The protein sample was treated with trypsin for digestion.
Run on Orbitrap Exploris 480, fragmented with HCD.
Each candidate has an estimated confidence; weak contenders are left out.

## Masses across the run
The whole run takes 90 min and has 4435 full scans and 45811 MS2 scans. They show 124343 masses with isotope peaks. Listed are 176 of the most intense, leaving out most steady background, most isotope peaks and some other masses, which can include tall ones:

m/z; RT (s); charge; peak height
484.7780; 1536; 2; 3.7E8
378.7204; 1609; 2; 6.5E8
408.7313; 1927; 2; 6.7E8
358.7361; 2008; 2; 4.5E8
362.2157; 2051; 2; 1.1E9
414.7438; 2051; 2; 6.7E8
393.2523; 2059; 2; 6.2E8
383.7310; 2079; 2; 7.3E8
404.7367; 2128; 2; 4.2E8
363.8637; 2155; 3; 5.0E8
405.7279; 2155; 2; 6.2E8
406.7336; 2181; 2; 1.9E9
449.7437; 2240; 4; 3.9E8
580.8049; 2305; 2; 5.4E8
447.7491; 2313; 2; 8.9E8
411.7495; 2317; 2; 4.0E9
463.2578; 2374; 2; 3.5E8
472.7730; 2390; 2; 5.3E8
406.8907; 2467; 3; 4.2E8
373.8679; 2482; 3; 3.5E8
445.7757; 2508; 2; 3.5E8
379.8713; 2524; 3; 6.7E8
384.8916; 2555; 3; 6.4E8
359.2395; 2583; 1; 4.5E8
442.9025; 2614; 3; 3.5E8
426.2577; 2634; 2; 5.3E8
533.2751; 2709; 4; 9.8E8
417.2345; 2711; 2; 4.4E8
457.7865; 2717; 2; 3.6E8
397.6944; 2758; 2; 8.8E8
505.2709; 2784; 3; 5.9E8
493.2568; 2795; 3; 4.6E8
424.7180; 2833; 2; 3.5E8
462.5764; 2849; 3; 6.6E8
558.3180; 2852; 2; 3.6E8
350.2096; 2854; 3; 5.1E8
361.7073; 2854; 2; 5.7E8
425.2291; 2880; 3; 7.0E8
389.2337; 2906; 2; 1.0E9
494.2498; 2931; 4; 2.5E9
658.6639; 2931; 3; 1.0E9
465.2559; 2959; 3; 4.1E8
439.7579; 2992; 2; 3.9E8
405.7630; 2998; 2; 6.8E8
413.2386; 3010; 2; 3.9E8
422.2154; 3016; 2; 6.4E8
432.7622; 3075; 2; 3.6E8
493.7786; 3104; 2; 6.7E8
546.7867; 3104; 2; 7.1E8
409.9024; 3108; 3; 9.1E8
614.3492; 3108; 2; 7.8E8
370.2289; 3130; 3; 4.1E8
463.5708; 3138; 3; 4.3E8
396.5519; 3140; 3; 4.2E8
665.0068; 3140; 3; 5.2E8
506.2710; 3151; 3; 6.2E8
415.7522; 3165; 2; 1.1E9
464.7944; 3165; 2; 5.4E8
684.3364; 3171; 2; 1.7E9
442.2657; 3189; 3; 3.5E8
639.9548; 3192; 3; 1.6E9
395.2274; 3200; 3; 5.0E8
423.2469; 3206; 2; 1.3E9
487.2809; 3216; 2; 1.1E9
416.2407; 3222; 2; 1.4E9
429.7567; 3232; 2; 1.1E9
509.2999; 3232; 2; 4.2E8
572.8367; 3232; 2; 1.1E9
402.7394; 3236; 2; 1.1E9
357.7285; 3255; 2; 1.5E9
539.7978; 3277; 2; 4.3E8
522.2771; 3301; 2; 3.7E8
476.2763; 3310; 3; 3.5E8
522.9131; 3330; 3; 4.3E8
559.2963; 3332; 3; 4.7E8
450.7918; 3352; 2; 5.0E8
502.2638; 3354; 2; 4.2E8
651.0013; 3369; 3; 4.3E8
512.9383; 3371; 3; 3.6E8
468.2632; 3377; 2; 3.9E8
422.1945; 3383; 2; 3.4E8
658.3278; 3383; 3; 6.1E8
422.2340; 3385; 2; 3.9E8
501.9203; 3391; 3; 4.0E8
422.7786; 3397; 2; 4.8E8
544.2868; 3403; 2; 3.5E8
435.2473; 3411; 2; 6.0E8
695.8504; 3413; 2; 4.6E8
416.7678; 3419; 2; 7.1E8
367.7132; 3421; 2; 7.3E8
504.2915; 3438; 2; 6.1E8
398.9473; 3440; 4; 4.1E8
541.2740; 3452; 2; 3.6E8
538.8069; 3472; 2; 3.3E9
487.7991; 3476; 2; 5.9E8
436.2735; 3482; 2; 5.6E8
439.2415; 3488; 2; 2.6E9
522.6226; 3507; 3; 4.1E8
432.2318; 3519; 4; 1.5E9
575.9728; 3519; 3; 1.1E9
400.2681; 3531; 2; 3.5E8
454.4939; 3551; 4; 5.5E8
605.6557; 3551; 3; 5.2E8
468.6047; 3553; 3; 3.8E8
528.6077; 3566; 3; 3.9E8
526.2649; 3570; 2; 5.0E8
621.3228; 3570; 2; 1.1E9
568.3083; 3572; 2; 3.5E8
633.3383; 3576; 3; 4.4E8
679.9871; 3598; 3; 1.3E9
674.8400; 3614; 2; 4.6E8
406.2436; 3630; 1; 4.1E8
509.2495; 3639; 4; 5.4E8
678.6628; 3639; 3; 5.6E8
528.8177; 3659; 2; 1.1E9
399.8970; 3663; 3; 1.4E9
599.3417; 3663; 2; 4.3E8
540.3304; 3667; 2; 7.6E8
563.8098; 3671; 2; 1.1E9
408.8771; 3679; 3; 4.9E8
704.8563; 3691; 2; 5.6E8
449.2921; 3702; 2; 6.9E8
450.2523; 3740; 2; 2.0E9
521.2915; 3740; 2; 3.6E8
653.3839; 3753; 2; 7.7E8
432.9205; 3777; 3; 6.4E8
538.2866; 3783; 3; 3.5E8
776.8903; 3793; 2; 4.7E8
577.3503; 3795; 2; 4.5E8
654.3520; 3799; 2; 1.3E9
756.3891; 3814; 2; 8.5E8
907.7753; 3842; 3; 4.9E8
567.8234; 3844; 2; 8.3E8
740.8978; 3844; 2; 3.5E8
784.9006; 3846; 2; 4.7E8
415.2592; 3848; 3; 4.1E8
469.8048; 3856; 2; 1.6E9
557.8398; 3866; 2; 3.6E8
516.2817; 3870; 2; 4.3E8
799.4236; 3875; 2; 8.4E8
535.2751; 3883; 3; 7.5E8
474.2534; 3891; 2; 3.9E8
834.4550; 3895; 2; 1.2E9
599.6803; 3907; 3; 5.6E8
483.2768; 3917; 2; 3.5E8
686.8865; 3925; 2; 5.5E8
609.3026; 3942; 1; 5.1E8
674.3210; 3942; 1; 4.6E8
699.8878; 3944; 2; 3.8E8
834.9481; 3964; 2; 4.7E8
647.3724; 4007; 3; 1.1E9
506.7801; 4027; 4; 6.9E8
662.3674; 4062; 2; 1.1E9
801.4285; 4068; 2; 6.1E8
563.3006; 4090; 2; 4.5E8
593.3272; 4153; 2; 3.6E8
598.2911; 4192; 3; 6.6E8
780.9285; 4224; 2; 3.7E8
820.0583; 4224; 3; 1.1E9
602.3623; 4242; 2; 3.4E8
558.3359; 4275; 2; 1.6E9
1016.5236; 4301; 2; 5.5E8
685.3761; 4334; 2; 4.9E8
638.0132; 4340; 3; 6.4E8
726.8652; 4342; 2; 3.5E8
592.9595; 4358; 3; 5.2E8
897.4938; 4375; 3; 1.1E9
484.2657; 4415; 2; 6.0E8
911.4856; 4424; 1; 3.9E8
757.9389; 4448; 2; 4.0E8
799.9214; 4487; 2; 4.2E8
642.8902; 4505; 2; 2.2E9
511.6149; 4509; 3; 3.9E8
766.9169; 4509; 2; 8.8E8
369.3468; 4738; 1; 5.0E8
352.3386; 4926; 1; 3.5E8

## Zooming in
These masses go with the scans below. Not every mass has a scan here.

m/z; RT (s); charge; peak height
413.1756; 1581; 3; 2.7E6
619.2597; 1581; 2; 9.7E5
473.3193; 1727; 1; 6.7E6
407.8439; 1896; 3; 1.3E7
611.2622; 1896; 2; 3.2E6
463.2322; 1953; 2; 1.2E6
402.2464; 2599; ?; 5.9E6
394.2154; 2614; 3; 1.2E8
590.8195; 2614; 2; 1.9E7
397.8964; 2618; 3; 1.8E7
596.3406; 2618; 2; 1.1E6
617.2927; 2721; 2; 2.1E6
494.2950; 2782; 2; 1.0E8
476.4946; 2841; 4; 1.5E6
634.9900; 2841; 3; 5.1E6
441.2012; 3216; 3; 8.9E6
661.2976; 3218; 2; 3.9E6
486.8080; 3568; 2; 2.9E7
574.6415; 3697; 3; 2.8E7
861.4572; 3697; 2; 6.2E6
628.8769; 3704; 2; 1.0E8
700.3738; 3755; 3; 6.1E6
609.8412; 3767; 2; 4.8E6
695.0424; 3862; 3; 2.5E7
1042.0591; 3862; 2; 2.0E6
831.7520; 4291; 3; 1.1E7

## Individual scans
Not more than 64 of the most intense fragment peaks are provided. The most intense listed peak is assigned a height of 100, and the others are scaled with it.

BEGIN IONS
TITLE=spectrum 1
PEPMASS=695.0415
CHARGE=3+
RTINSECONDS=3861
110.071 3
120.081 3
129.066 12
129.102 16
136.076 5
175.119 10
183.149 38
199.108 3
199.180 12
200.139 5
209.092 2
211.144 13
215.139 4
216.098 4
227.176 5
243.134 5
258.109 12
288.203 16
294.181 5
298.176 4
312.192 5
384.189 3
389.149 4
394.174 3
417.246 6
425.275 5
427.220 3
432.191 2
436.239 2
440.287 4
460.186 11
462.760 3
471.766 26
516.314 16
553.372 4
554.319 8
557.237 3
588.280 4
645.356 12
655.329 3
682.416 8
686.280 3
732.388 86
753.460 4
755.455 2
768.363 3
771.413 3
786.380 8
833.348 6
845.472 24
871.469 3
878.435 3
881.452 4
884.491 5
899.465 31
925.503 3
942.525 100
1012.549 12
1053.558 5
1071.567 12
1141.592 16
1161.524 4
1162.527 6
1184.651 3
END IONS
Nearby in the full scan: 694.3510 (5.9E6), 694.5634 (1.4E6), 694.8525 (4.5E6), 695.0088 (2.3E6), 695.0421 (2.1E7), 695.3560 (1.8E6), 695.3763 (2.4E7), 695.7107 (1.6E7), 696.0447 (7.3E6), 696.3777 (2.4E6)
Peak assignments: y1 +R at 175.12; y2 +I at 288.20; y3 +E at 417.25; y4 +V at 516.31; y5 +E at 645.36; y6 +S at 732.39; y7 +I at 845.47; y8 +P at 942.53; y8^2 at 471.77; y9 +E at 1071.57; y10 +L at 1184.65; b2 +GA at 129.07; b3 +E at 258.11; b4 +M at 389.15; b5 +A at 460.19; b6 +K at 588.28; b8 +PT at 786.38; b9 +L at 899.47; b10 +L at 1012.55; b11 +E at 1141.59; y8-NH3 at 925.50; y8-H2O^2 at 462.76; y9-H2O at 1053.56; b8-H2O at 768.36; b9-H2O at 881.45; a5 at 432.19; a9 at 871.47; int PI-CO at 183.15; int PT at 199.11; int AK at 200.14; int PI at 211.14; int TL at 215.14; int LE at 243.13; int PTL-H2O at 294.18; int PIS at 298.18; int PTL at 312.19; int PTLL at 425.28; int EPIS at 427.22; int KPTL at 440.29; int PTLLE at 554.32; int PISEVE at 655.33
Ranked matches:
* GAEMAKPTLLEPISEVEIR (confidence 99%)
Further peaks fit a co-eluting peptide: LITNIFEYC(cam)SK (2+), giving b2 at 227.18; y3 at 394.17; y4 at 557.24; y5 at 686.28; y6 at 833.35; y9 at 1161.52

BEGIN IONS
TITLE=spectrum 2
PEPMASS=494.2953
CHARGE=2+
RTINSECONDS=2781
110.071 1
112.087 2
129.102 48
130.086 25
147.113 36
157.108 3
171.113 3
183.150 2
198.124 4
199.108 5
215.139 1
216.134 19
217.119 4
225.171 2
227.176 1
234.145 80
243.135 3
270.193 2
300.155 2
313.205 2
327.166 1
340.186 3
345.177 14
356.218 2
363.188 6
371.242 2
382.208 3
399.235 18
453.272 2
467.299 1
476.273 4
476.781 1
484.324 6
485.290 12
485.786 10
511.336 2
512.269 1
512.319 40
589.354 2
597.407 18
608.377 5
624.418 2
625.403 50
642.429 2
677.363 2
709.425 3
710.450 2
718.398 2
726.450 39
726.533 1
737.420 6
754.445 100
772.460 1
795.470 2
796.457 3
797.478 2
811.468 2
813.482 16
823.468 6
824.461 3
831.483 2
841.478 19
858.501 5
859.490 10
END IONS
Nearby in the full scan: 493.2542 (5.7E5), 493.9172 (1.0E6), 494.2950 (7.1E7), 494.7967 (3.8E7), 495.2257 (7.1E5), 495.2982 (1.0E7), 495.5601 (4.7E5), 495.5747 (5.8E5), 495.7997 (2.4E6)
Peak assignments: y1 +K at 147.11; y2 +S at 234.15; y3 +E at 363.19; y4 +L at 476.27; y5 +I at 589.35; y6 +E at 718.40; y7 +I at 831.48; b2 +RI at 270.19; b3 +E at 399.24; b4 +I at 512.32; b5 +L at 625.40; b5^2 at 313.21; b6 +E at 754.45; b7 +S at 841.48; y1-H2O at 129.10; y1-NH3 at 130.09; y2-H2O at 216.13; y2-NH3 at 217.12; y3-H2O at 345.18; b3-NH3 at 382.21; b5-NH3 at 608.38; b6-NH3 at 737.42; b7-H2O at 823.47; a3 at 371.24; a4 at 484.32; a5 at 597.41; a6 at 726.45; a7 at 813.48; precursor-H2O^2 at 485.29; precursor-NH3^2 at 485.79; int IE-CO at 215.14; int IL at 227.18; int IE at 243.14; int IEI at 356.22; R-NH3 immonium at 112.09
Ranked matches:
* RIEILESK (confidence 99%)

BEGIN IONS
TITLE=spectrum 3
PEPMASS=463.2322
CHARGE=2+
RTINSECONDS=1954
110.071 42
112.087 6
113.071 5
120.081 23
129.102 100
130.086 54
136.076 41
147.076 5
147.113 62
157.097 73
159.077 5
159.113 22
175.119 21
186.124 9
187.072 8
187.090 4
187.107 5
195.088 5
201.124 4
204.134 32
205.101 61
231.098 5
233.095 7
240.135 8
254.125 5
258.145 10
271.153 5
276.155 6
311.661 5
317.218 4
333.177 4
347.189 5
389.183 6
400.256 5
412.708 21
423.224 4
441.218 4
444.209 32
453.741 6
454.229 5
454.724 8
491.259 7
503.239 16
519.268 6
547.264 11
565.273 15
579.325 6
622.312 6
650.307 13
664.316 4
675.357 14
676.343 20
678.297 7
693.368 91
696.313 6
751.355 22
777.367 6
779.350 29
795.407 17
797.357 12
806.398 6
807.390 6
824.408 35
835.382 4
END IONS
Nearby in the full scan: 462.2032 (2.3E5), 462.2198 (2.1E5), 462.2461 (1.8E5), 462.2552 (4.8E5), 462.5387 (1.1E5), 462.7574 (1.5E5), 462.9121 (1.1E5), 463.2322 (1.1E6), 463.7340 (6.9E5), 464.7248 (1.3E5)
Peak assignments: y1 +K at 147.11; y2 +E at 276.16; y3 +F at 423.22; y4 +R at 579.33; y5 +N at 693.37; y5^2 at 347.19; y6 +M at 824.41; y6^2 at 412.71; b2 +TM at 233.10; b4 +NR at 503.24; b5 +F at 650.31; b6 +E at 779.35; y1-H2O at 129.10; y1-NH3 at 130.09; y2-H2O at 258.15; y5-H2O at 675.36; y5-NH3 at 676.34; y6-H2O at 806.40; a2 at 205.10; a5 at 622.31; a6 at 751.36; precursor-H2O^2 at 454.23; int NR at 271.15; int NRFE at 547.26; R-NH3 immonium at 112.09; F immonium at 120.08
Ranked matches:
* TMNRFEK (confidence 99%)

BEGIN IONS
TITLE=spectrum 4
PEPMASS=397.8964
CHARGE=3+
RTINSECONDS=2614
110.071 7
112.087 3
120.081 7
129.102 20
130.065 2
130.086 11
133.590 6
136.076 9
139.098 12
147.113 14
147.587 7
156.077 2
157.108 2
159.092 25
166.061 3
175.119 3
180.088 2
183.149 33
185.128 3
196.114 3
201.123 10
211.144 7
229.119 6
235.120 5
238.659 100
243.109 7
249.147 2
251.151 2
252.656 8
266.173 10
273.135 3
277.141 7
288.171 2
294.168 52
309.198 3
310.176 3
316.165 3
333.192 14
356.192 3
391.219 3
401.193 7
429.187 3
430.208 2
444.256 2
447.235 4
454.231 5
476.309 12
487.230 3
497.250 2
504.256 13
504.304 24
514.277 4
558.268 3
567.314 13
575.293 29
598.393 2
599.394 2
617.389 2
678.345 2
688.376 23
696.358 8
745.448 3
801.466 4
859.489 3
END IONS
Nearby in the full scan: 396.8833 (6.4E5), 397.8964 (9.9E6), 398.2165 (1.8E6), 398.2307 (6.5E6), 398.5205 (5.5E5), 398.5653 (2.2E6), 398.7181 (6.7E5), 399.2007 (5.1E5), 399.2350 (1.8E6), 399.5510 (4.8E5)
Peak assignments: y1 +K at 147.11; y2 +W at 333.19; y3 +N at 447.24; y4 +G at 504.26; y5 +A at 575.29; y6 +I at 688.38; y7 +I at 801.47; b2 +RH at 294.17; b2^2 at 147.59; b3 +P at 391.22; b3^2 at 196.11; b4 +I at 504.30; b4^2 at 252.66; b5 +I at 617.39; b5^2 at 309.20; b7 +AG at 745.45; b8 +N at 859.49; y1-H2O at 129.10; y1-NH3 at 130.09; y2-NH3 at 316.17; y3-NH3 at 430.21; y4-NH3 at 487.23; y5-NH3 at 558.27; b2-NH3 at 277.14; b9-H2O^2 at 514.28; a2 at 266.17; a4 at 476.31; int PI-CO at 183.15; int IA at 185.13; int PI at 211.14; int HP at 235.12; int AGN at 243.11; int IAGN at 356.19; int AGNW at 429.19; H immonium at 110.07; R-NH3 immonium at 112.09; W immonium at 159.09
Ranked matches:
* RHPIIAGNWK (confidence 99%)

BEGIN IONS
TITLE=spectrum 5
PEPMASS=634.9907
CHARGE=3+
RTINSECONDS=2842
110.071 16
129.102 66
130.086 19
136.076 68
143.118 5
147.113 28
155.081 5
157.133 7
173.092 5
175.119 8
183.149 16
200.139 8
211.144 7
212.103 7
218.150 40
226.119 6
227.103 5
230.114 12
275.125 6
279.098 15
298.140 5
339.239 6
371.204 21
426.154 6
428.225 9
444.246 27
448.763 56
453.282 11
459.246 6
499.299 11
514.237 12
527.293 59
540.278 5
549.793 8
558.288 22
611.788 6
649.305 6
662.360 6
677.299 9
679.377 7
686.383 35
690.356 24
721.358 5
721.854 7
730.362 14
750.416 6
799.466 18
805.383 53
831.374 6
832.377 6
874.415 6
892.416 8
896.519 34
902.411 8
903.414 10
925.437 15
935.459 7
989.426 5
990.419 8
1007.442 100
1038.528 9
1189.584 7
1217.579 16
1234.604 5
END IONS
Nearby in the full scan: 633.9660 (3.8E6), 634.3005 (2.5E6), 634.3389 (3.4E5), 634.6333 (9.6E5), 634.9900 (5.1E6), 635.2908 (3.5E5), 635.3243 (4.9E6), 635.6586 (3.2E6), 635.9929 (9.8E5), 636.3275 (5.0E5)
Peak assignments: y1 +K at 147.11; y2 +A at 218.15; y4 +PE at 444.25; y5 +N at 558.29; y6 +K at 686.38; y7 +L at 799.47; y8 +P at 896.52; y8^2 at 448.76; y10^2 +SD at 549.79; b3 +RVD at 371.20; b4 +G at 428.23; b5 +V at 527.29; b6 +Y at 690.36; b7 +D at 805.38; b8 +S at 892.42; b9 +D at 1007.44; b11 +PL at 1217.58; b13^2 +KN at 730.36; y1-H2O at 129.10; y1-NH3 at 130.09; y2-H2O at 200.14; y5-H2O at 540.28; b9-H2O at 989.43; b9-NH3 at 990.42; b13-H2O^2 at 721.36; b13-NH3^2 at 721.85; a5 at 499.30; a6 at 662.36; a11 at 1189.58; int PL-CO at 183.15; int PL at 211.14; int NP at 212.10; int PE at 227.10; int YD at 279.10; int PEA at 298.14; int PLK at 339.24; int PLKN at 453.28; int PLKNPE at 679.38; Y immonium at 136.08
Ranked matches:
* RVDGVYDSDPLKNPEAK (confidence 99%)

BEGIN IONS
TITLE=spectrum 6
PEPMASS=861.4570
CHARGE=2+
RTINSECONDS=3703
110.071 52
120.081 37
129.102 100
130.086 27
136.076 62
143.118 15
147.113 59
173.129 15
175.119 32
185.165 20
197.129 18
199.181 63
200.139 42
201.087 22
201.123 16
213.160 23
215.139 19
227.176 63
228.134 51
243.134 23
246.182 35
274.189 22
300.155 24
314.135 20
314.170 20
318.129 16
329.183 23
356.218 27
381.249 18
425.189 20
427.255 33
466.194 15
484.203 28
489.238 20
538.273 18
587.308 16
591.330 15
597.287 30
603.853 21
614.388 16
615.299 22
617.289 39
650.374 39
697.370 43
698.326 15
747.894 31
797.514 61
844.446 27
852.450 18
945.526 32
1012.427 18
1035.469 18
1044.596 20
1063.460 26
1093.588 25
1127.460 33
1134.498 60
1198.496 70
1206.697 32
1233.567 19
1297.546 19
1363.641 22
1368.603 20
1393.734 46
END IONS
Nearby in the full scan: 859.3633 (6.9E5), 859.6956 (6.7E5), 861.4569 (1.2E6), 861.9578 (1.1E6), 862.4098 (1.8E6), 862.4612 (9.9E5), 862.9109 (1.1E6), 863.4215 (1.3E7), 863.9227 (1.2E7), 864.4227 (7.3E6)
Peak assignments: y1 +K at 147.11; y2 +V at 246.18; y9 at 945.53; y10 +V at 1044.60; y11^2 +H at 591.33; y13 +PD at 1393.73; y13^2 at 697.37; y14^2 +T at 747.89; b2 +NL at 228.13; b3 +T at 329.18; b9 at 1035.47; b13 at 1363.64; y1-H2O at 129.10; y1-NH3 at 130.09; a2 at 200.14; precursor-H2O^2 at 852.45; int TPD at 314.14; H immonium at 110.07
Ranked matches:
* NLTPDHVEESIAGIVK (confidence 99%)
Further peaks fit a co-eluting peptide: LLEAVADTDEELMM(ox)K (2+), giving b2 at 227.18; b3 at 356.22; y3 at 425.19; b4 at 427.26; y4 at 538.27; y8 at 1012.43; y9 at 1127.46; y10 at 1198.50; y12 at 1368.60

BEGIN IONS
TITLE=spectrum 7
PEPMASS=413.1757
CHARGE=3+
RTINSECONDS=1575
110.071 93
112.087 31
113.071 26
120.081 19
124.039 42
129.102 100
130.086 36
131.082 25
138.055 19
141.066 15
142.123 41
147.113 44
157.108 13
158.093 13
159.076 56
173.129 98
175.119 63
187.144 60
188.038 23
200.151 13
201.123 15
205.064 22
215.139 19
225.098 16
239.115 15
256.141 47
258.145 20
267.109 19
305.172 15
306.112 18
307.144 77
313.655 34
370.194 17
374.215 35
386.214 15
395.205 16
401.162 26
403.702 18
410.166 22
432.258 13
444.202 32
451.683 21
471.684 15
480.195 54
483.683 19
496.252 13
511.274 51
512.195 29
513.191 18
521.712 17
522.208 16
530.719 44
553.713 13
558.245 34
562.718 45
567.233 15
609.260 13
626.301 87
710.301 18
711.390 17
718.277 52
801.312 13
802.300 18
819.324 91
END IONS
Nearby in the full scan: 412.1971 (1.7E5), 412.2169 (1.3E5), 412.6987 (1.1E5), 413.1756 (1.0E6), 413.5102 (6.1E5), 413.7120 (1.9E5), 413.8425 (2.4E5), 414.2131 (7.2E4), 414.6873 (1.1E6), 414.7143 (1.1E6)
Peak assignments: y1 +K at 147.11; y2 +C(cam) at 307.14; y3 +H at 444.20; y4 +N at 558.25; y5 +C(cam) at 718.28; y6 +T at 819.32; y6^2 at 410.17; y7^2 +M(ox) at 483.68; y8^2 +G at 512.20; y9^2 +T at 562.72; b2 +IT at 215.14; y1-H2O at 129.10; y1-NH3 at 130.09; y6-H2O at 801.31; y6-NH3 at 802.30; y6-H2O^2 at 401.16; y7-CH4SO^2 at 451.68; y8-CH4SO^2 at 480.20; y9-CH4SO^2 at 530.72; y9-H2O^2 at 553.71; a2 at 187.14; int TGM(ox) at 306.11; int TC(cam)NH at 513.19; H immonium at 110.07
Ranked matches:
* ITGM(ox)TC(cam)NHC(cam)K (confidence 99%)

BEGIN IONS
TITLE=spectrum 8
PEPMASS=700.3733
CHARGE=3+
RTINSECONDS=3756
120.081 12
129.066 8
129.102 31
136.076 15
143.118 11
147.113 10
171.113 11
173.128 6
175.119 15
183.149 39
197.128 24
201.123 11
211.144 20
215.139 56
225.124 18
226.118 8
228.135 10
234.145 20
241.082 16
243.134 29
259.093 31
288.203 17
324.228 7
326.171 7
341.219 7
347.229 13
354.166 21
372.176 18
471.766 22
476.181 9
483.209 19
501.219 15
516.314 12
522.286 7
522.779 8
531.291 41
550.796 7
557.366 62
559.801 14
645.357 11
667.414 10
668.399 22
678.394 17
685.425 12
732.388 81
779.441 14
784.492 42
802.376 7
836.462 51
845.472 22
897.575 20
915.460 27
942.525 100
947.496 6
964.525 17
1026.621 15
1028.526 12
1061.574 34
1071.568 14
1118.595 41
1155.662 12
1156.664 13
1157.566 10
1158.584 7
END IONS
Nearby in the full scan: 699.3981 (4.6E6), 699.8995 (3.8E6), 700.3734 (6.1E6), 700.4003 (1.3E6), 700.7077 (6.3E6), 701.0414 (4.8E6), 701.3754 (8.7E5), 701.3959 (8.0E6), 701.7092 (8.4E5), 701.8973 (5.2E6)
Compared with scan 1, this peptide measures about 16.00 Da heavier. The peaks in common include scan 1's y2, y4, y5, y6, y7, y8, y8^2 and y9. Moved by the same mass: scan 1's b5 to 476.18, b8 to 802.38, b9 to 915.46.
Peak assignments: y1 +R at 175.12; y2 +I at 288.20; y4 +VE at 516.31; y5 +E at 645.36; y6 +S at 732.39; y7 +I at 845.47; y8 +P at 942.53; y8^2 at 471.77; y9 +E at 1071.57; b2 +GA at 129.07; b5 +EM(ox)A at 476.18; b8 +KPT at 802.38; b9 +L at 915.46
Ranked matches:
* GAEM(ox)AKPTLLEPISEVEIR (confidence 99%)

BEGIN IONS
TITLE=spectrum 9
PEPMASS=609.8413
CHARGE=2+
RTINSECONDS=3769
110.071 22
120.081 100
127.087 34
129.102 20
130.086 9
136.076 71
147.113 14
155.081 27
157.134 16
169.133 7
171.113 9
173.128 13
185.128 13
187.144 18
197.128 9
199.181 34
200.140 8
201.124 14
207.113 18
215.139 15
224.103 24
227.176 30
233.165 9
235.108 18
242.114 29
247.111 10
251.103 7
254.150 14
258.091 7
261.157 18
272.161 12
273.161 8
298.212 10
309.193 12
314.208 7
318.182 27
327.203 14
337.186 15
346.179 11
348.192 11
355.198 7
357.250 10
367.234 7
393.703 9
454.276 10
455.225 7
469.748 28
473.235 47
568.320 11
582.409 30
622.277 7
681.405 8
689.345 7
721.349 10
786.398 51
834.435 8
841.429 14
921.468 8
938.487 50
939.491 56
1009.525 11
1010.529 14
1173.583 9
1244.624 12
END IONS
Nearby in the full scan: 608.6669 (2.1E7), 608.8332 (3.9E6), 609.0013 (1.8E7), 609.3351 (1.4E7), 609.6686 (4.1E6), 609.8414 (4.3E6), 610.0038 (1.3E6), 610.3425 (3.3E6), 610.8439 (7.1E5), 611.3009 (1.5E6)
Peak assignments: y1 +K at 147.11; y2 +N at 261.16; y4 +PN(deam) at 473.24; y6 +TF at 721.35; y7 +I at 834.44; b2 +IT at 215.14; b3 +G at 272.16; y1-H2O at 129.10; y1-NH3 at 130.09; y4-H2O at 455.23; b2-H2O at 197.13; b3-H2O at 254.15; b4-H2O at 367.23; a2 at 187.14; F immonium at 120.08
Ranked matches:
* ITGLITFPN(deam)NK (confidence 90%)
* ITGLITFPNN(deam)K (confidence 5%)

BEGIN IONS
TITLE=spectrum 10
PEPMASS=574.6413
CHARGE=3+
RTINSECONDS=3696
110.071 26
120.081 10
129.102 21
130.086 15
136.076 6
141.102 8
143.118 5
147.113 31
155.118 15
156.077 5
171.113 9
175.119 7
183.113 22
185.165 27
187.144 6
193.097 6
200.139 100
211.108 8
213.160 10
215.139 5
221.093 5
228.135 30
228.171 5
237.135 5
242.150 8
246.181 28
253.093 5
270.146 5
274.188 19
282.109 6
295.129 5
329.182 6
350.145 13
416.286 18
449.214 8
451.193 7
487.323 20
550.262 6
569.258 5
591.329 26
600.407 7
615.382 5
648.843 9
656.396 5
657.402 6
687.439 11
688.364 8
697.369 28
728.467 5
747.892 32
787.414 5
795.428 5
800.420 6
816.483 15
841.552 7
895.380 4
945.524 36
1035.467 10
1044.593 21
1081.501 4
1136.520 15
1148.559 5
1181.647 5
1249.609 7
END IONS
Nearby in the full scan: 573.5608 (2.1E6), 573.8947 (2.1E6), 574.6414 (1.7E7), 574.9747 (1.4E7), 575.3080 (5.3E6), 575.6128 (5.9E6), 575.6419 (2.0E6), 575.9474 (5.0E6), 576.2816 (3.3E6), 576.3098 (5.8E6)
Same neutral mass as scan 6, in a different charge state and at about the same time. Shared peaks include that scan's b9, y1, y2, y9, y10, y11^2, y13^2 and y14^2.
Peak assignments: y1 +K at 147.11; y2 +V at 246.18; y4 +GI at 416.29; y5 +A at 487.32; y6 +I at 600.41; y7 +S at 687.44; y8 +E at 816.48; y9 +E at 945.52; y10 +V at 1044.59; y11 +H at 1181.65; y11^2 at 591.33; y12^2 +D at 648.84; y13^2 +P at 697.37; y14^2 +T at 747.89; b2 +NL at 228.14; b3 +T at 329.18; b9 at 1035.47; y1-H2O at 129.10; y1-NH3 at 130.09; y2-H2O at 228.17; y13-H2O^2 at 688.36; y15-H2O^2 at 795.43; b2-NH3 at 211.11; a2 at 200.14; int GI-CO at 143.12; int GI at 171.11; int IV-CO at 185.17; int LT-CO at 187.14; int IV at 213.16; int LT at 215.14; int HV at 237.14; int IAG at 242.15; int DH at 253.09; int PDH at 350.15; int PDHV at 449.21; int TPDH at 451.19; H immonium at 110.07
Ranked matches:
* NLTPDHVEESIAGIVK (confidence 99%)

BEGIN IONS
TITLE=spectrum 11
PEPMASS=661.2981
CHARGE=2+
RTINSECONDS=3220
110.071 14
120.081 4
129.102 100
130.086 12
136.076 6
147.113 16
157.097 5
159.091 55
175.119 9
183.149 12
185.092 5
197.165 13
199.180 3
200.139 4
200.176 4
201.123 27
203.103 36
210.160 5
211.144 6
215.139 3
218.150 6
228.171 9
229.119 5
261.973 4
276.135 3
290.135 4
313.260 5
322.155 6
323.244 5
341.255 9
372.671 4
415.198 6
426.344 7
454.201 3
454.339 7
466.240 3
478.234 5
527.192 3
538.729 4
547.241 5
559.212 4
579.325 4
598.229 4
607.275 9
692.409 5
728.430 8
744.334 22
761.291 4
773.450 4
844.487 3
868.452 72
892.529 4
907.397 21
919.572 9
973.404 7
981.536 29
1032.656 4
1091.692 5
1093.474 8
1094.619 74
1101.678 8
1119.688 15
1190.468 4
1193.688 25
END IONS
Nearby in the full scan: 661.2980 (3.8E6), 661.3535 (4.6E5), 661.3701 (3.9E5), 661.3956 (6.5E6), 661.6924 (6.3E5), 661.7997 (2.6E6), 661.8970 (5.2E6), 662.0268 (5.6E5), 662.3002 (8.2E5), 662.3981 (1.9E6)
Peak assignments: y1 +K at 147.11; y2 +A at 218.15; y4 +EM at 478.23; y5 +E at 607.28; y6 +H at 744.33; y6^2 at 372.67; y7 +Y at 907.40; y7^2 at 454.20; y8 +W at 1093.47; y8^2 at 547.24; b2 +DL at 229.12; b3 +W at 415.20; b7 at 973.40; y1-H2O at 129.10; y1-NH3 at 130.09; y2-H2O at 200.14; y8-NH3^2 at 538.73; a2 at 201.12; int HEEM at 527.19; int YHEE at 559.21; H immonium at 110.07; Y immonium at 136.08; W immonium at 159.09
Ranked matches:
* DLWYHEEMAK (confidence 99%)

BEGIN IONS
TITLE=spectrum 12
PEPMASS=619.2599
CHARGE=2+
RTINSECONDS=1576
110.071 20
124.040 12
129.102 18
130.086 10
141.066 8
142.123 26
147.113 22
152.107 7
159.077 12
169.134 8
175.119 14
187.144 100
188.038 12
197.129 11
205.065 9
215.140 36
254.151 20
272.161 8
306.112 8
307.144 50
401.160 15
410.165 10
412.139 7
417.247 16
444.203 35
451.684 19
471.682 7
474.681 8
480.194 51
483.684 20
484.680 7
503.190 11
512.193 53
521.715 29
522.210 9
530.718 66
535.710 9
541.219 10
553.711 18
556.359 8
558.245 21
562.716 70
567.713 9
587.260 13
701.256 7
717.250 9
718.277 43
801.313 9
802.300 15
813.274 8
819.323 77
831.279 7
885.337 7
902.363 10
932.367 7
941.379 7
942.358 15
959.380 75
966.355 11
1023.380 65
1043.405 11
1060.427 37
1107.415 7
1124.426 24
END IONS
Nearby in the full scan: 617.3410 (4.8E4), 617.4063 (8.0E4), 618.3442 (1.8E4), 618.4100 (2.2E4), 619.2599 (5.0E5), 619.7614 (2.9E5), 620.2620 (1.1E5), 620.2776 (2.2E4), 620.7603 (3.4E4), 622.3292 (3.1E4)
Same neutral mass as scan 7, at another charge and at about the same time. Recurring here: that scan's y3, y4, y5, y6, y6^2, y7^2, y8^2 and y9^2.
Peak assignments: y1 +K at 147.11; y2 +C(cam) at 307.14; y3 +H at 444.20; y4 +N at 558.25; y5 +C(cam) at 718.28; y6 +T at 819.32; y6^2 at 410.17; y7 +M(ox) at 966.36; y7^2 at 483.68; y8 +G at 1023.38; y8^2 at 512.19; y9 +T at 1124.43; y9^2 at 562.72; b2 +IT at 215.14; b3 +G at 272.16; y1-H2O at 129.10; y1-NH3 at 130.09; y4-NH3 at 541.22; y5-NH3 at 701.26; y6-H2O at 801.31; y6-NH3 at 802.30; y6-H2O^2 at 401.16; y7-CH4SO at 902.36; y7-CH4SO^2 at 451.68; y7-H2O^2 at 474.68; y8-CH4SO at 959.38; y8-CH4SO^2 at 480.19; y8-H2O^2 at 503.19; y9-CH4SO at 1060.43; y9-CH4SO^2 at 530.72; y9-H2O^2 at 553.71; b2-H2O at 197.13; b3-H2O at 254.15; a2 at 187.14; precursor-CH4SO^2 at 587.26; int TG-H2O at 141.07; int TG at 159.08; int GM(ox) at 205.07; int TGM(ox) at 306.11; int C(cam)NH at 412.14; H immonium at 110.07
Ranked matches:
* ITGM(ox)TC(cam)NHC(cam)K (confidence 99%)

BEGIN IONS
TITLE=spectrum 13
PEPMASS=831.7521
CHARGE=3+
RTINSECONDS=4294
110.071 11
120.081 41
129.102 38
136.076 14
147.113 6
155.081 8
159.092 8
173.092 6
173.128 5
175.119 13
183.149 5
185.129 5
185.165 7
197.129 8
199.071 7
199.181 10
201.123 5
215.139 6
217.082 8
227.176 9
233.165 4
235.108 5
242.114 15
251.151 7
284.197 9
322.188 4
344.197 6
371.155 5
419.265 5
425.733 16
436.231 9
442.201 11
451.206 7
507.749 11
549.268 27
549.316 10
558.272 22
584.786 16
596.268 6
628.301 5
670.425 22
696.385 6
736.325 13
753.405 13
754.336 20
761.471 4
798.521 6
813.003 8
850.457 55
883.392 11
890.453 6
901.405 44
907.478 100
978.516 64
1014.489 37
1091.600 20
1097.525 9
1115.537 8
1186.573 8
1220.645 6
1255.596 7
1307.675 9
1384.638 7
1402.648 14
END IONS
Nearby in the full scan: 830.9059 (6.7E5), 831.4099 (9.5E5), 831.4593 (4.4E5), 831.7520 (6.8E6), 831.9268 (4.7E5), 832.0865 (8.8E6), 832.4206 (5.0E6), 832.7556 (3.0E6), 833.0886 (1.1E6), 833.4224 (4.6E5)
Peak assignments: y1 +R at 175.12; y2 +F at 322.19; y3 +N at 436.23; y4 +I at 549.32; y5 +F at 696.39; y6 +G at 753.41; y7 +P at 850.46; y7^2 at 425.73; y8 +G at 907.48; y9 +A at 978.52; y10 +I at 1091.60; y11 +E at 1220.65; y12 +S at 1307.68; b2 +HL at 251.15; b5 +DTE at 596.27; b7 +GT at 754.34; b8 +F at 901.41; b8^2 at 451.21; b9 +I at 1014.49; b9^2 at 507.75; b10 +T at 1115.54; b10^2 at 558.27; b11 +A at 1186.57; b13 +SE at 1402.65; y8-NH3 at 890.45; b7-H2O at 736.33; b8-H2O at 883.39; b8-H2O^2 at 442.20; b10-H2O at 1097.53; b10-H2O^2 at 549.27; b11-H2O^2 at 584.79; b12-H2O at 1255.60; b12-H2O^2 at 628.30; b13-H2O at 1384.64; int GP at 155.08; int TA at 173.09; int IA at 185.13; int IT-H2O at 197.13; int DT-H2O at 199.07; int IT at 215.14; int DT at 217.08; H immonium at 110.07; F immonium at 120.08
Ranked matches:
* HLDTEGTFITASEIAGPGFINFR (confidence 99%)

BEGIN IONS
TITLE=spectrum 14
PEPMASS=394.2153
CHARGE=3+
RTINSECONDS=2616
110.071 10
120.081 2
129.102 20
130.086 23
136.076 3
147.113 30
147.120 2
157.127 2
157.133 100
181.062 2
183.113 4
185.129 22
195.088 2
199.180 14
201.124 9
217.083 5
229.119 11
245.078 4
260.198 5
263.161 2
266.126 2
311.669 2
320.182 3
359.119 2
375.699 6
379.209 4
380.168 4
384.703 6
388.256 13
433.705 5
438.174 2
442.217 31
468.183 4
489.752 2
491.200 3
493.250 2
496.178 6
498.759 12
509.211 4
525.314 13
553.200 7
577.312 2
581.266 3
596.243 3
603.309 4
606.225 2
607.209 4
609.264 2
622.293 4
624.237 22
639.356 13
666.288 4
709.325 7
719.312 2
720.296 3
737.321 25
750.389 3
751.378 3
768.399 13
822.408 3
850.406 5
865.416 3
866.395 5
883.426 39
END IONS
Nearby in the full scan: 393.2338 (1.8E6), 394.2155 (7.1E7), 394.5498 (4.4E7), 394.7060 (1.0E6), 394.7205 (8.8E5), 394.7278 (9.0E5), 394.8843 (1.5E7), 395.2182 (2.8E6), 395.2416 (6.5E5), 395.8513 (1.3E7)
Peak assignments: y1 +K at 147.11; y2 +I at 260.20; y4 +GA at 388.26; y5 +H at 525.31; y5^2 at 263.16; y6 +N at 639.36; y6^2 at 320.18; y7 +E at 768.40; y7^2 at 384.70; y8 +D at 883.43; y8^2 at 442.22; y9^2 +I at 498.76; b2 +AL at 185.13; b8 at 850.41; y1-H2O at 129.10; y1-NH3 at 130.09; y6-NH3^2 at 311.67; y7-H2O at 750.39; y7-NH3 at 751.38; y7-H2O^2 at 375.70; y8-H2O at 865.42; y8-NH3 at 866.40; y8-NH3^2 at 433.71; y9-H2O^2 at 489.75; a2 at 157.13; a8 at 822.41; int HG at 195.09; int ID-CO at 201.12; int DE-CO at 217.08; int ID at 229.12; int DE at 245.08; int HGA at 266.13; int DEN at 359.12; int HGAI at 379.21; int NHGA at 380.17; int ENHG at 438.17; int DENH at 496.18; H immonium at 110.07
Ranked matches:
* ALIDENHGAIK (confidence 99%)

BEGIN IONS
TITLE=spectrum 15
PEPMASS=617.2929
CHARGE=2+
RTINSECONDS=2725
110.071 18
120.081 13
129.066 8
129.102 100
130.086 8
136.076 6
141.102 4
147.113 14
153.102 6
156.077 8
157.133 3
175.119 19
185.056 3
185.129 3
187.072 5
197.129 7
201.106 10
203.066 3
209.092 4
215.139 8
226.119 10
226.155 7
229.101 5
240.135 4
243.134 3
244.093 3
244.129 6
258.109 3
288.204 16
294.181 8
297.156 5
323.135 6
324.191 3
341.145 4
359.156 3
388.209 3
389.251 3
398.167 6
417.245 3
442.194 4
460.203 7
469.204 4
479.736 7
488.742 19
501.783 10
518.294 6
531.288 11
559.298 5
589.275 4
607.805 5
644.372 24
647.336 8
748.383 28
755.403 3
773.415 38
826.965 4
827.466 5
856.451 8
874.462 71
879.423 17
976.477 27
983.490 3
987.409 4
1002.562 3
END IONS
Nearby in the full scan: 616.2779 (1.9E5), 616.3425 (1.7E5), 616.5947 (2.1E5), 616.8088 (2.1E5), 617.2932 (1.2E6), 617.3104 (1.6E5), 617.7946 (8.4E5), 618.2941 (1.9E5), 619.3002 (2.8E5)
Peak assignments: y1 +R at 175.12; y2 +I at 288.20; y3 +T at 389.25; y4 +E at 518.29; y5 +E at 647.34; y6 +T at 748.38; y7 +M at 879.42; y8 +P at 976.48; y8^2 at 488.74; b2 +AG at 129.07; b3 +E at 258.11; y8-H2O^2 at 479.74
Ranked matches:
* AGEPMTEETIR (confidence 99%)
Further peaks fit a co-eluting peptide: DDKTEINELR (2+), giving b3 at 359.16; y3 at 417.25; b4 at 460.20; y4 at 531.29; y5 at 644.37; y6 at 773.42; y7 at 874.46; y8 at 1002.56

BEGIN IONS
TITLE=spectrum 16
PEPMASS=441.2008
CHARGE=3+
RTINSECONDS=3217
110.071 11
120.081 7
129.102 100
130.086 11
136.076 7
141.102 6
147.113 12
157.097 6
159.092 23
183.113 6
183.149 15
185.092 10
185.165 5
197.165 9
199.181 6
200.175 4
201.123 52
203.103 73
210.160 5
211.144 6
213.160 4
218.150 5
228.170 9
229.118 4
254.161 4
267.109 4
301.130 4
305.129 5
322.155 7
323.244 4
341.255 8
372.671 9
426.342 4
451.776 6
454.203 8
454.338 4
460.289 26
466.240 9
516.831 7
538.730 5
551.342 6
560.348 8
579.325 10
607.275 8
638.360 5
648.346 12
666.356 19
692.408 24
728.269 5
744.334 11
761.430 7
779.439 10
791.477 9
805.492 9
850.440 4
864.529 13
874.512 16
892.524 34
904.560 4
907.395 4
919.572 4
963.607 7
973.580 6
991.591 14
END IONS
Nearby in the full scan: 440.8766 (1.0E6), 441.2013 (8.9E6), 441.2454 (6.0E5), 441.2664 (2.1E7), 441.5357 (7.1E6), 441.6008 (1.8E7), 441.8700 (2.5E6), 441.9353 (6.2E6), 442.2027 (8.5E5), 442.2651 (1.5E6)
Same neutral mass as scan 11, in a different charge state and at about the same time. Recurring here: scan 11's b2, y1, y2, y5, y6, y6^2, y7 and y7^2.
Peak assignments: y1 +K at 147.11; y2 +A at 218.15; y5 +EEM at 607.28; y6 +H at 744.33; y6^2 at 372.67; y7 +Y at 907.40; y7^2 at 454.20; b2 +DL at 229.12; y1-H2O at 129.10; y1-NH3 at 130.09; y8-NH3^2 at 538.73; a2 at 201.12; H immonium at 110.07; Y immonium at 136.08; W immonium at 159.09
Ranked matches:
* DLWYHEEMAK (confidence 99%)

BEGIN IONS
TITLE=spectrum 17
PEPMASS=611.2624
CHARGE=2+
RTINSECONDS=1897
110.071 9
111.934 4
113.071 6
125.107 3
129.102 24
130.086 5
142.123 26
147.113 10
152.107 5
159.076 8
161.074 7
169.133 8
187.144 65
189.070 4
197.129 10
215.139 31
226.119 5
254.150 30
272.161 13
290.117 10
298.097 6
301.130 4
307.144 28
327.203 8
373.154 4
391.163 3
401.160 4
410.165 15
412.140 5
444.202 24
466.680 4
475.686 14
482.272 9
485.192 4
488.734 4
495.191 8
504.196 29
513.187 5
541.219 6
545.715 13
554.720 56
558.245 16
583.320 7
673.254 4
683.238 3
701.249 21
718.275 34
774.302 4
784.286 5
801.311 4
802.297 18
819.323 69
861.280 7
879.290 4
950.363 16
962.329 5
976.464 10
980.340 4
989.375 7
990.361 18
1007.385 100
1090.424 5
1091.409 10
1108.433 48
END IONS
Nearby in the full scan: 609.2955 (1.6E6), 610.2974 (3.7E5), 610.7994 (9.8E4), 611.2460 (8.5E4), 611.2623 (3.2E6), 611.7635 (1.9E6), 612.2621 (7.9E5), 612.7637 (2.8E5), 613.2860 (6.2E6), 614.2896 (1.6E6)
Compared with scan 12, the neutral mass is about 16.00 Da lighter. Shared peaks include scan 12's b3, y1, y2, y3, y4, y5, y6 and y6^2. Shifted by that mass, divided by the ion's charge: that scan's y7 to 950.36, y7^2 to 475.69, y8 to 1007.39, y8^2 to 504.20, y9 to 1108.43.
Peak assignments: y1 +K at 147.11; y2 +C(cam) at 307.14; y3 +H at 444.20; y4 +N at 558.25; y5 +C(cam) at 718.28; y6 +T at 819.32; y6^2 at 410.17; y7 +M at 950.36; y7^2 at 475.69; y8 +G at 1007.39; y8^2 at 504.20; y9 +T at 1108.43; y9^2 at 554.72; b2 +IT at 215.14; b3 +G at 272.16; y1-H2O at 129.10; y1-NH3 at 130.09; y2-NH3 at 290.12; y4-NH3 at 541.22; y5-NH3 at 701.25; y6-H2O at 801.31; y6-NH3 at 802.30; y6-H2O^2 at 401.16; y7-H2O^2 at 466.68; y8-H2O at 989.38; y8-NH3 at 990.36; y8-H2O^2 at 495.19; y9-H2O at 1090.42; y9-NH3 at 1091.41; y9-H2O^2 at 545.72; b2-H2O at 197.13; b3-H2O at 254.15; a2 at 187.14; int TG at 159.08; int GM-CO at 161.07; int GM at 189.07; int HC(cam) at 298.10; int TGMT at 391.16; int C(cam)NH at 412.14; int TC(cam)NH at 513.19; H immonium at 110.07
Ranked matches:
* ITGMTC(cam)NHC(cam)K (confidence 99%)

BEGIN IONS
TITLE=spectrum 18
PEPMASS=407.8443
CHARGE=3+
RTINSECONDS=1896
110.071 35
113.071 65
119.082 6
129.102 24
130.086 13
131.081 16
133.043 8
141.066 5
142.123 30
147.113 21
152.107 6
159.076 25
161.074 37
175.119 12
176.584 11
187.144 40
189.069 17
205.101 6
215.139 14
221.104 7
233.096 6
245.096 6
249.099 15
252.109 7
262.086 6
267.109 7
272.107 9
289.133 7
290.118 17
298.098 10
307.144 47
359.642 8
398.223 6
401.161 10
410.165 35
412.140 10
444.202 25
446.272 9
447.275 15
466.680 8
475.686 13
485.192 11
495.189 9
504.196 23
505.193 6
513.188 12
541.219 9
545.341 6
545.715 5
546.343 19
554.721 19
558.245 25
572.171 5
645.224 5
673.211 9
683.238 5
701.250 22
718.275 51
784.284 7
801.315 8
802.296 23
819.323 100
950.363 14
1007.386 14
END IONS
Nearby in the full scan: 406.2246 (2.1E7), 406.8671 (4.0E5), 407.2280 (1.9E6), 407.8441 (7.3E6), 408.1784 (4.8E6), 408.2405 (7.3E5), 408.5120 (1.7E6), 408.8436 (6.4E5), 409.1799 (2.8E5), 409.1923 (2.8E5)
Same neutral mass as scan 17, in a different charge state and at about the same time. Shared peaks include scan 17's y5, y6, y6^2, y7, y7^2, y8, y8^2 and y9^2.
Peak assignments: y1 +K at 147.11; y2 +C(cam) at 307.14; y3 +H at 444.20; y4 +N at 558.25; y5 +C(cam) at 718.28; y5^2 at 359.64; y6 +T at 819.32; y6^2 at 410.17; y7 +M at 950.36; y7^2 at 475.69; y8 +G at 1007.39; y8^2 at 504.20; y9^2 +T at 554.72; b2 +IT at 215.14; y1-H2O at 129.10; y1-NH3 at 130.09; y2-H2O at 289.13; y2-NH3 at 290.12; y4-NH3 at 541.22; y5-NH3 at 701.25; y6-H2O at 801.32; y6-NH3 at 802.30; y6-H2O^2 at 401.16; y7-H2O^2 at 466.68; y8-H2O^2 at 495.19; y9-H2O^2 at 545.72; a2 at 187.14; int TG-CO at 131.08; int TG-H2O at 141.07; int TG at 159.08; int GM-CO at 161.07; int GM at 189.07; int MT-CO at 205.10; int MT at 233.10; int NH at 252.11; int TC(cam) at 262.09; int HC(cam) at 298.10; int C(cam)NH at 412.14; int TC(cam)NH at 513.19; int C(cam)NHC(cam) at 572.17; H immonium at 110.07; C(cam) immonium at 133.04
Ranked matches:
* ITGMTC(cam)NHC(cam)K (confidence 99%)

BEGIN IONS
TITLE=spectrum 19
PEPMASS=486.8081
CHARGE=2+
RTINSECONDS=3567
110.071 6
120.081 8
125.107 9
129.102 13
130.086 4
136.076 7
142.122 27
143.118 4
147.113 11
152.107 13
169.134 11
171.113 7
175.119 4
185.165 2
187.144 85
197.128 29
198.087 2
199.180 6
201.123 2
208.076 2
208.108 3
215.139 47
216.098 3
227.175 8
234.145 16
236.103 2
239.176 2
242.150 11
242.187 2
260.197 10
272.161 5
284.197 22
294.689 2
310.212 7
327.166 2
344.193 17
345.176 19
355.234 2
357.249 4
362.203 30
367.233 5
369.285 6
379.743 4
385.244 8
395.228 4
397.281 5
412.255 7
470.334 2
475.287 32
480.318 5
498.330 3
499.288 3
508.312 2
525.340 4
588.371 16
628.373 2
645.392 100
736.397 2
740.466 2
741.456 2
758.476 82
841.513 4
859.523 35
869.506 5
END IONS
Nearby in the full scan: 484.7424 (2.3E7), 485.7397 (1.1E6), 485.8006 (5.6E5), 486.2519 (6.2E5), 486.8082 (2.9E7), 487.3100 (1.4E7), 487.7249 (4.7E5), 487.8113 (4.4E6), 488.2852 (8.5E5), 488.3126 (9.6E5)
Peak assignments: y1 +K at 147.11; y2 +S at 234.15; y3 +Q at 362.20; y4 +I at 475.29; y5 +L at 588.37; y5^2 at 294.69; y6 +G at 645.39; y7 +L at 758.48; y7^2 at 379.74; y8 +T at 859.52; b2 +LT at 215.14; b4 +LG at 385.24; b5 +L at 498.33; y1-H2O at 129.10; y1-NH3 at 130.09; y3-H2O at 344.19; y3-NH3 at 345.18; y7-H2O at 740.47; y7-NH3 at 741.46; y8-H2O at 841.51; b2-H2O at 197.13; b3-H2O at 310.21; b4-H2O at 367.23; b5-H2O at 480.32; a2 at 187.14; a4 at 357.25; a5 at 470.33; int LG-CO at 143.12; int LG at 171.11; int QS-H2O at 198.09; int LI-CO at 199.18; int QS at 216.10; int LI at 227.18; int IQ at 242.15; int TLG at 272.16; int LGL at 284.20; int LIQ at 355.23; int LGLI at 397.28; int GLIQ at 412.26
Ranked matches:
* LTLGLIQSK (confidence 60%)
* LTIGLIQSK (confidence 40%)

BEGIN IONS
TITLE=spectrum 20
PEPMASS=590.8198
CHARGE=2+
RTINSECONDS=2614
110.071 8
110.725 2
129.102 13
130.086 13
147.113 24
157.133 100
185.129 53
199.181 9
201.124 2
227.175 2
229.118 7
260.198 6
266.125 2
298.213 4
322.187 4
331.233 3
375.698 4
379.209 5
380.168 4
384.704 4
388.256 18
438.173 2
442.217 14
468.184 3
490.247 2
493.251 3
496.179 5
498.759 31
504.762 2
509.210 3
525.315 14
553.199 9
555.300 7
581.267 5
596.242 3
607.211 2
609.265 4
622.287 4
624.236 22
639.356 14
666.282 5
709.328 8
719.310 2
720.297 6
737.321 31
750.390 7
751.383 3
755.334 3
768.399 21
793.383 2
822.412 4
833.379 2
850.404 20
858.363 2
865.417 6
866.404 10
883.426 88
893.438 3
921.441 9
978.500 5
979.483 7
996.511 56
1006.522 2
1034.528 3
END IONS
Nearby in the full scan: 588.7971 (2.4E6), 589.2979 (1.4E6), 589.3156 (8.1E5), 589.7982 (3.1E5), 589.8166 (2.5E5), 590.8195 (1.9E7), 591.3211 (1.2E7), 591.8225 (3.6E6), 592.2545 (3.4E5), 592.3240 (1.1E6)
Same neutral mass as scan 14, in a different charge state and at about the same time. Shared peaks include scan 14's y4, y5, y6, y7, y7^2, y8, y8^2 and y9^2.
Peak assignments: y1 +K at 147.11; y2 +I at 260.20; y3 +A at 331.23; y4 +G at 388.26; y5 +H at 525.32; y6 +N at 639.36; y7 +E at 768.40; y7^2 at 384.70; y8 +D at 883.43; y8^2 at 442.22; y9 +I at 996.51; y9^2 at 498.76; y10^2 +L at 555.30; b2 +AL at 185.13; b3 +I at 298.21; b7 at 793.38; b8 +G at 850.40; b9 +A at 921.44; b10 +I at 1034.53; y1-H2O at 129.10; y1-NH3 at 130.09; y7-H2O at 750.39; y7-H2O^2 at 375.70; y8-H2O at 865.42; y8-NH3 at 866.40; y9-H2O at 978.50; y9-NH3 at 979.48; y9-NH3^2 at 490.25; b8-NH3 at 833.38; a2 at 157.13; a8 at 822.41; int LI-CO at 199.18; int ID-CO at 201.12; int LI at 227.18; int ID at 229.12; int HGA at 266.13; int HGAI at 379.21; int NHGA at 380.17; int ENHG at 438.17; int DENH at 496.18; H immonium at 110.07
Ranked matches:
* ALIDENHGAIK (confidence 99%)

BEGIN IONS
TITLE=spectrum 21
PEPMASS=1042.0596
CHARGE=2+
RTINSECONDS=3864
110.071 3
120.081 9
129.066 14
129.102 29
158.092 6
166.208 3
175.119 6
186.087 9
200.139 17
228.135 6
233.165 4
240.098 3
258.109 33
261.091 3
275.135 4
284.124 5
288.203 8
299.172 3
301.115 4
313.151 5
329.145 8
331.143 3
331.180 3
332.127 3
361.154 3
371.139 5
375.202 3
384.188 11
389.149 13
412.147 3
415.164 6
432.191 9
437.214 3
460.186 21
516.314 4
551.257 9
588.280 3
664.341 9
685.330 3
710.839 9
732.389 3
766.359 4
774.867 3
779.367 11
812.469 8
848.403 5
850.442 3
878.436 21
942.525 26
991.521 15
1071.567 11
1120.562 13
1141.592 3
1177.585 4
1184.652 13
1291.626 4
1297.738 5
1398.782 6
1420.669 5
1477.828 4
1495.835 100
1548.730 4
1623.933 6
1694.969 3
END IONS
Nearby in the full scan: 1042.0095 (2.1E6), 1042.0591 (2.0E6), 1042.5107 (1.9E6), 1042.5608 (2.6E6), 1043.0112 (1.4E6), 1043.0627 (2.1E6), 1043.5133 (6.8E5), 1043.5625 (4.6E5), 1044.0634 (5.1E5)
The same neutral mass as scan 1, in a different charge state and at about the same time. Shared peaks include that scan's b11, y1, y2, y4, y6, y8, y9 and y10.
Peak assignments: y1 +R at 175.12; y2 +I at 288.20; y4 +VE at 516.31; y6 +SE at 732.39; y8 +PI at 942.53; y9 +E at 1071.57; y10 +L at 1184.65; y11 +L at 1297.74; y12 +T at 1398.78; y13 +P at 1495.84; y14 +K at 1623.93; y14^2 at 812.47; y15 +A at 1694.97; b2 +GA at 129.07; b3 +E at 258.11; b4 +M at 389.15; b5 +A at 460.19; b6 +K at 588.28; b7 +P at 685.33; b11 at 1141.59; y1-NH3 at 158.09; y13-H2O at 1477.83; b3-H2O at 240.10; b4-H2O at 371.14; a4 at 361.15; a5 at 432.19; int AK at 200.14; int EM at 261.09; int MAK at 331.18; int AEM at 332.13
Ranked matches:
* GAEMAKPTLLEPISEVEIR (confidence 99%)

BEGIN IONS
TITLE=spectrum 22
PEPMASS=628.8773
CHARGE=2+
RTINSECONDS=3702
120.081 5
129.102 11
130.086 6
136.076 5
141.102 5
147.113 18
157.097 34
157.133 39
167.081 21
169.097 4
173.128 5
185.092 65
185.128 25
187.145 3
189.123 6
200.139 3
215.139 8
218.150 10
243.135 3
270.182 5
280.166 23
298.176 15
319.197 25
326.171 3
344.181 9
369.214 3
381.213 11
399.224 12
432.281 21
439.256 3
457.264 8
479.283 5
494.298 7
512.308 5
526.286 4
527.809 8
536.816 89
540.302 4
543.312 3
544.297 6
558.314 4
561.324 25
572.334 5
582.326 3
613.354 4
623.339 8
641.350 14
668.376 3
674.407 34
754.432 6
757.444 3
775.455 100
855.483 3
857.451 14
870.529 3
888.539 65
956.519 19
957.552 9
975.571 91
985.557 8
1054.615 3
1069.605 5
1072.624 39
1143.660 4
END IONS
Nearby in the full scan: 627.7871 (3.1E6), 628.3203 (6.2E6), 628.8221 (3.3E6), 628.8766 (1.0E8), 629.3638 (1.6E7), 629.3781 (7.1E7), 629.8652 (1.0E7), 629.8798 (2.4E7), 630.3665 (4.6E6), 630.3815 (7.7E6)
Peak assignments: y1 +K at 147.11; y2 +A at 218.15; y3 +T at 319.20; y4 +I at 432.28; y5 +E at 561.32; y6 +L at 674.41; y7 +T at 775.46; y8 +I at 888.54; y9 +S at 975.57; y10 +P at 1072.62; y10^2 at 536.82; y11 +A at 1143.66; y11^2 at 572.33; b2 +IA at 185.13; b4 +PS at 369.21; y1-H2O at 129.10; y1-NH3 at 130.09; y2-H2O at 200.14; y5-H2O at 543.31; y5-NH3 at 544.30; y7-H2O at 757.44; y8-H2O at 870.53; y9-H2O at 957.55; y9-H2O^2 at 479.28; y10-H2O at 1054.62; y10-H2O^2 at 527.81; a2 at 157.13; int AP-CO at 141.10; int PS-CO at 157.10; int PS-H2O at 167.08; int AP at 169.10; int PS at 185.09; int IT-CO at 187.15; int IT at 215.14; int LE at 243.14; int PSI-H2O at 280.17; int PSI at 298.18; int TLE-H2O at 326.17; int TLE at 344.18; int PSIT at 399.22; int ITLE at 457.26; int PSITL at 512.31; int PSITLE at 641.35
Ranked matches:
* IAPSITLEITAK (confidence 99%)

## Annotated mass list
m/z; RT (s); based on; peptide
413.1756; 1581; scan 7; ITGM(ox)TC(cam)NHC(cam)K
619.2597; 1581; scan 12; ITGM(ox)TC(cam)NHC(cam)K
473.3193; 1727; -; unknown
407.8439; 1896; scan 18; ITGMTC(cam)NHC(cam)K
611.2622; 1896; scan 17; ITGMTC(cam)NHC(cam)K
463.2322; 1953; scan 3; TMNRFEK
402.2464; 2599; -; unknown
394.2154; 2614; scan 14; ALIDENHGAIK
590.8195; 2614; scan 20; ALIDENHGAIK
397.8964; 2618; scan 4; RHPIIAGNWK
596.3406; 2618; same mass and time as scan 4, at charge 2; RHPIIAGNWK
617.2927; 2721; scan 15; AGEPMTEETIR
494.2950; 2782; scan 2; RIEILESK
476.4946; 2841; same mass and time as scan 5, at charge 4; RVDGVYDSDPLKNPEAK
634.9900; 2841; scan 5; RVDGVYDSDPLKNPEAK
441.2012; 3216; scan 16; DLWYHEEMAK
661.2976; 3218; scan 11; DLWYHEEMAK
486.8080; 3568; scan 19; LTLGLIQSK (I or L uncertain)
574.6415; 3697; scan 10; NLTPDHVEESIAGIVK
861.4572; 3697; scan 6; NLTPDHVEESIAGIVK
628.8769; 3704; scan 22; IAPSITLEITAK
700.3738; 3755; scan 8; GAEM(ox)AKPTLLEPISEVEIR
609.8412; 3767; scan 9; ITGLITFPN(deam)NK (site uncertain)
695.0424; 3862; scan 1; GAEMAKPTLLEPISEVEIR
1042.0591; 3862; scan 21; GAEMAKPTLLEPISEVEIR
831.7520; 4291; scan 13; HLDTEGTFITASEIAGPGFINFR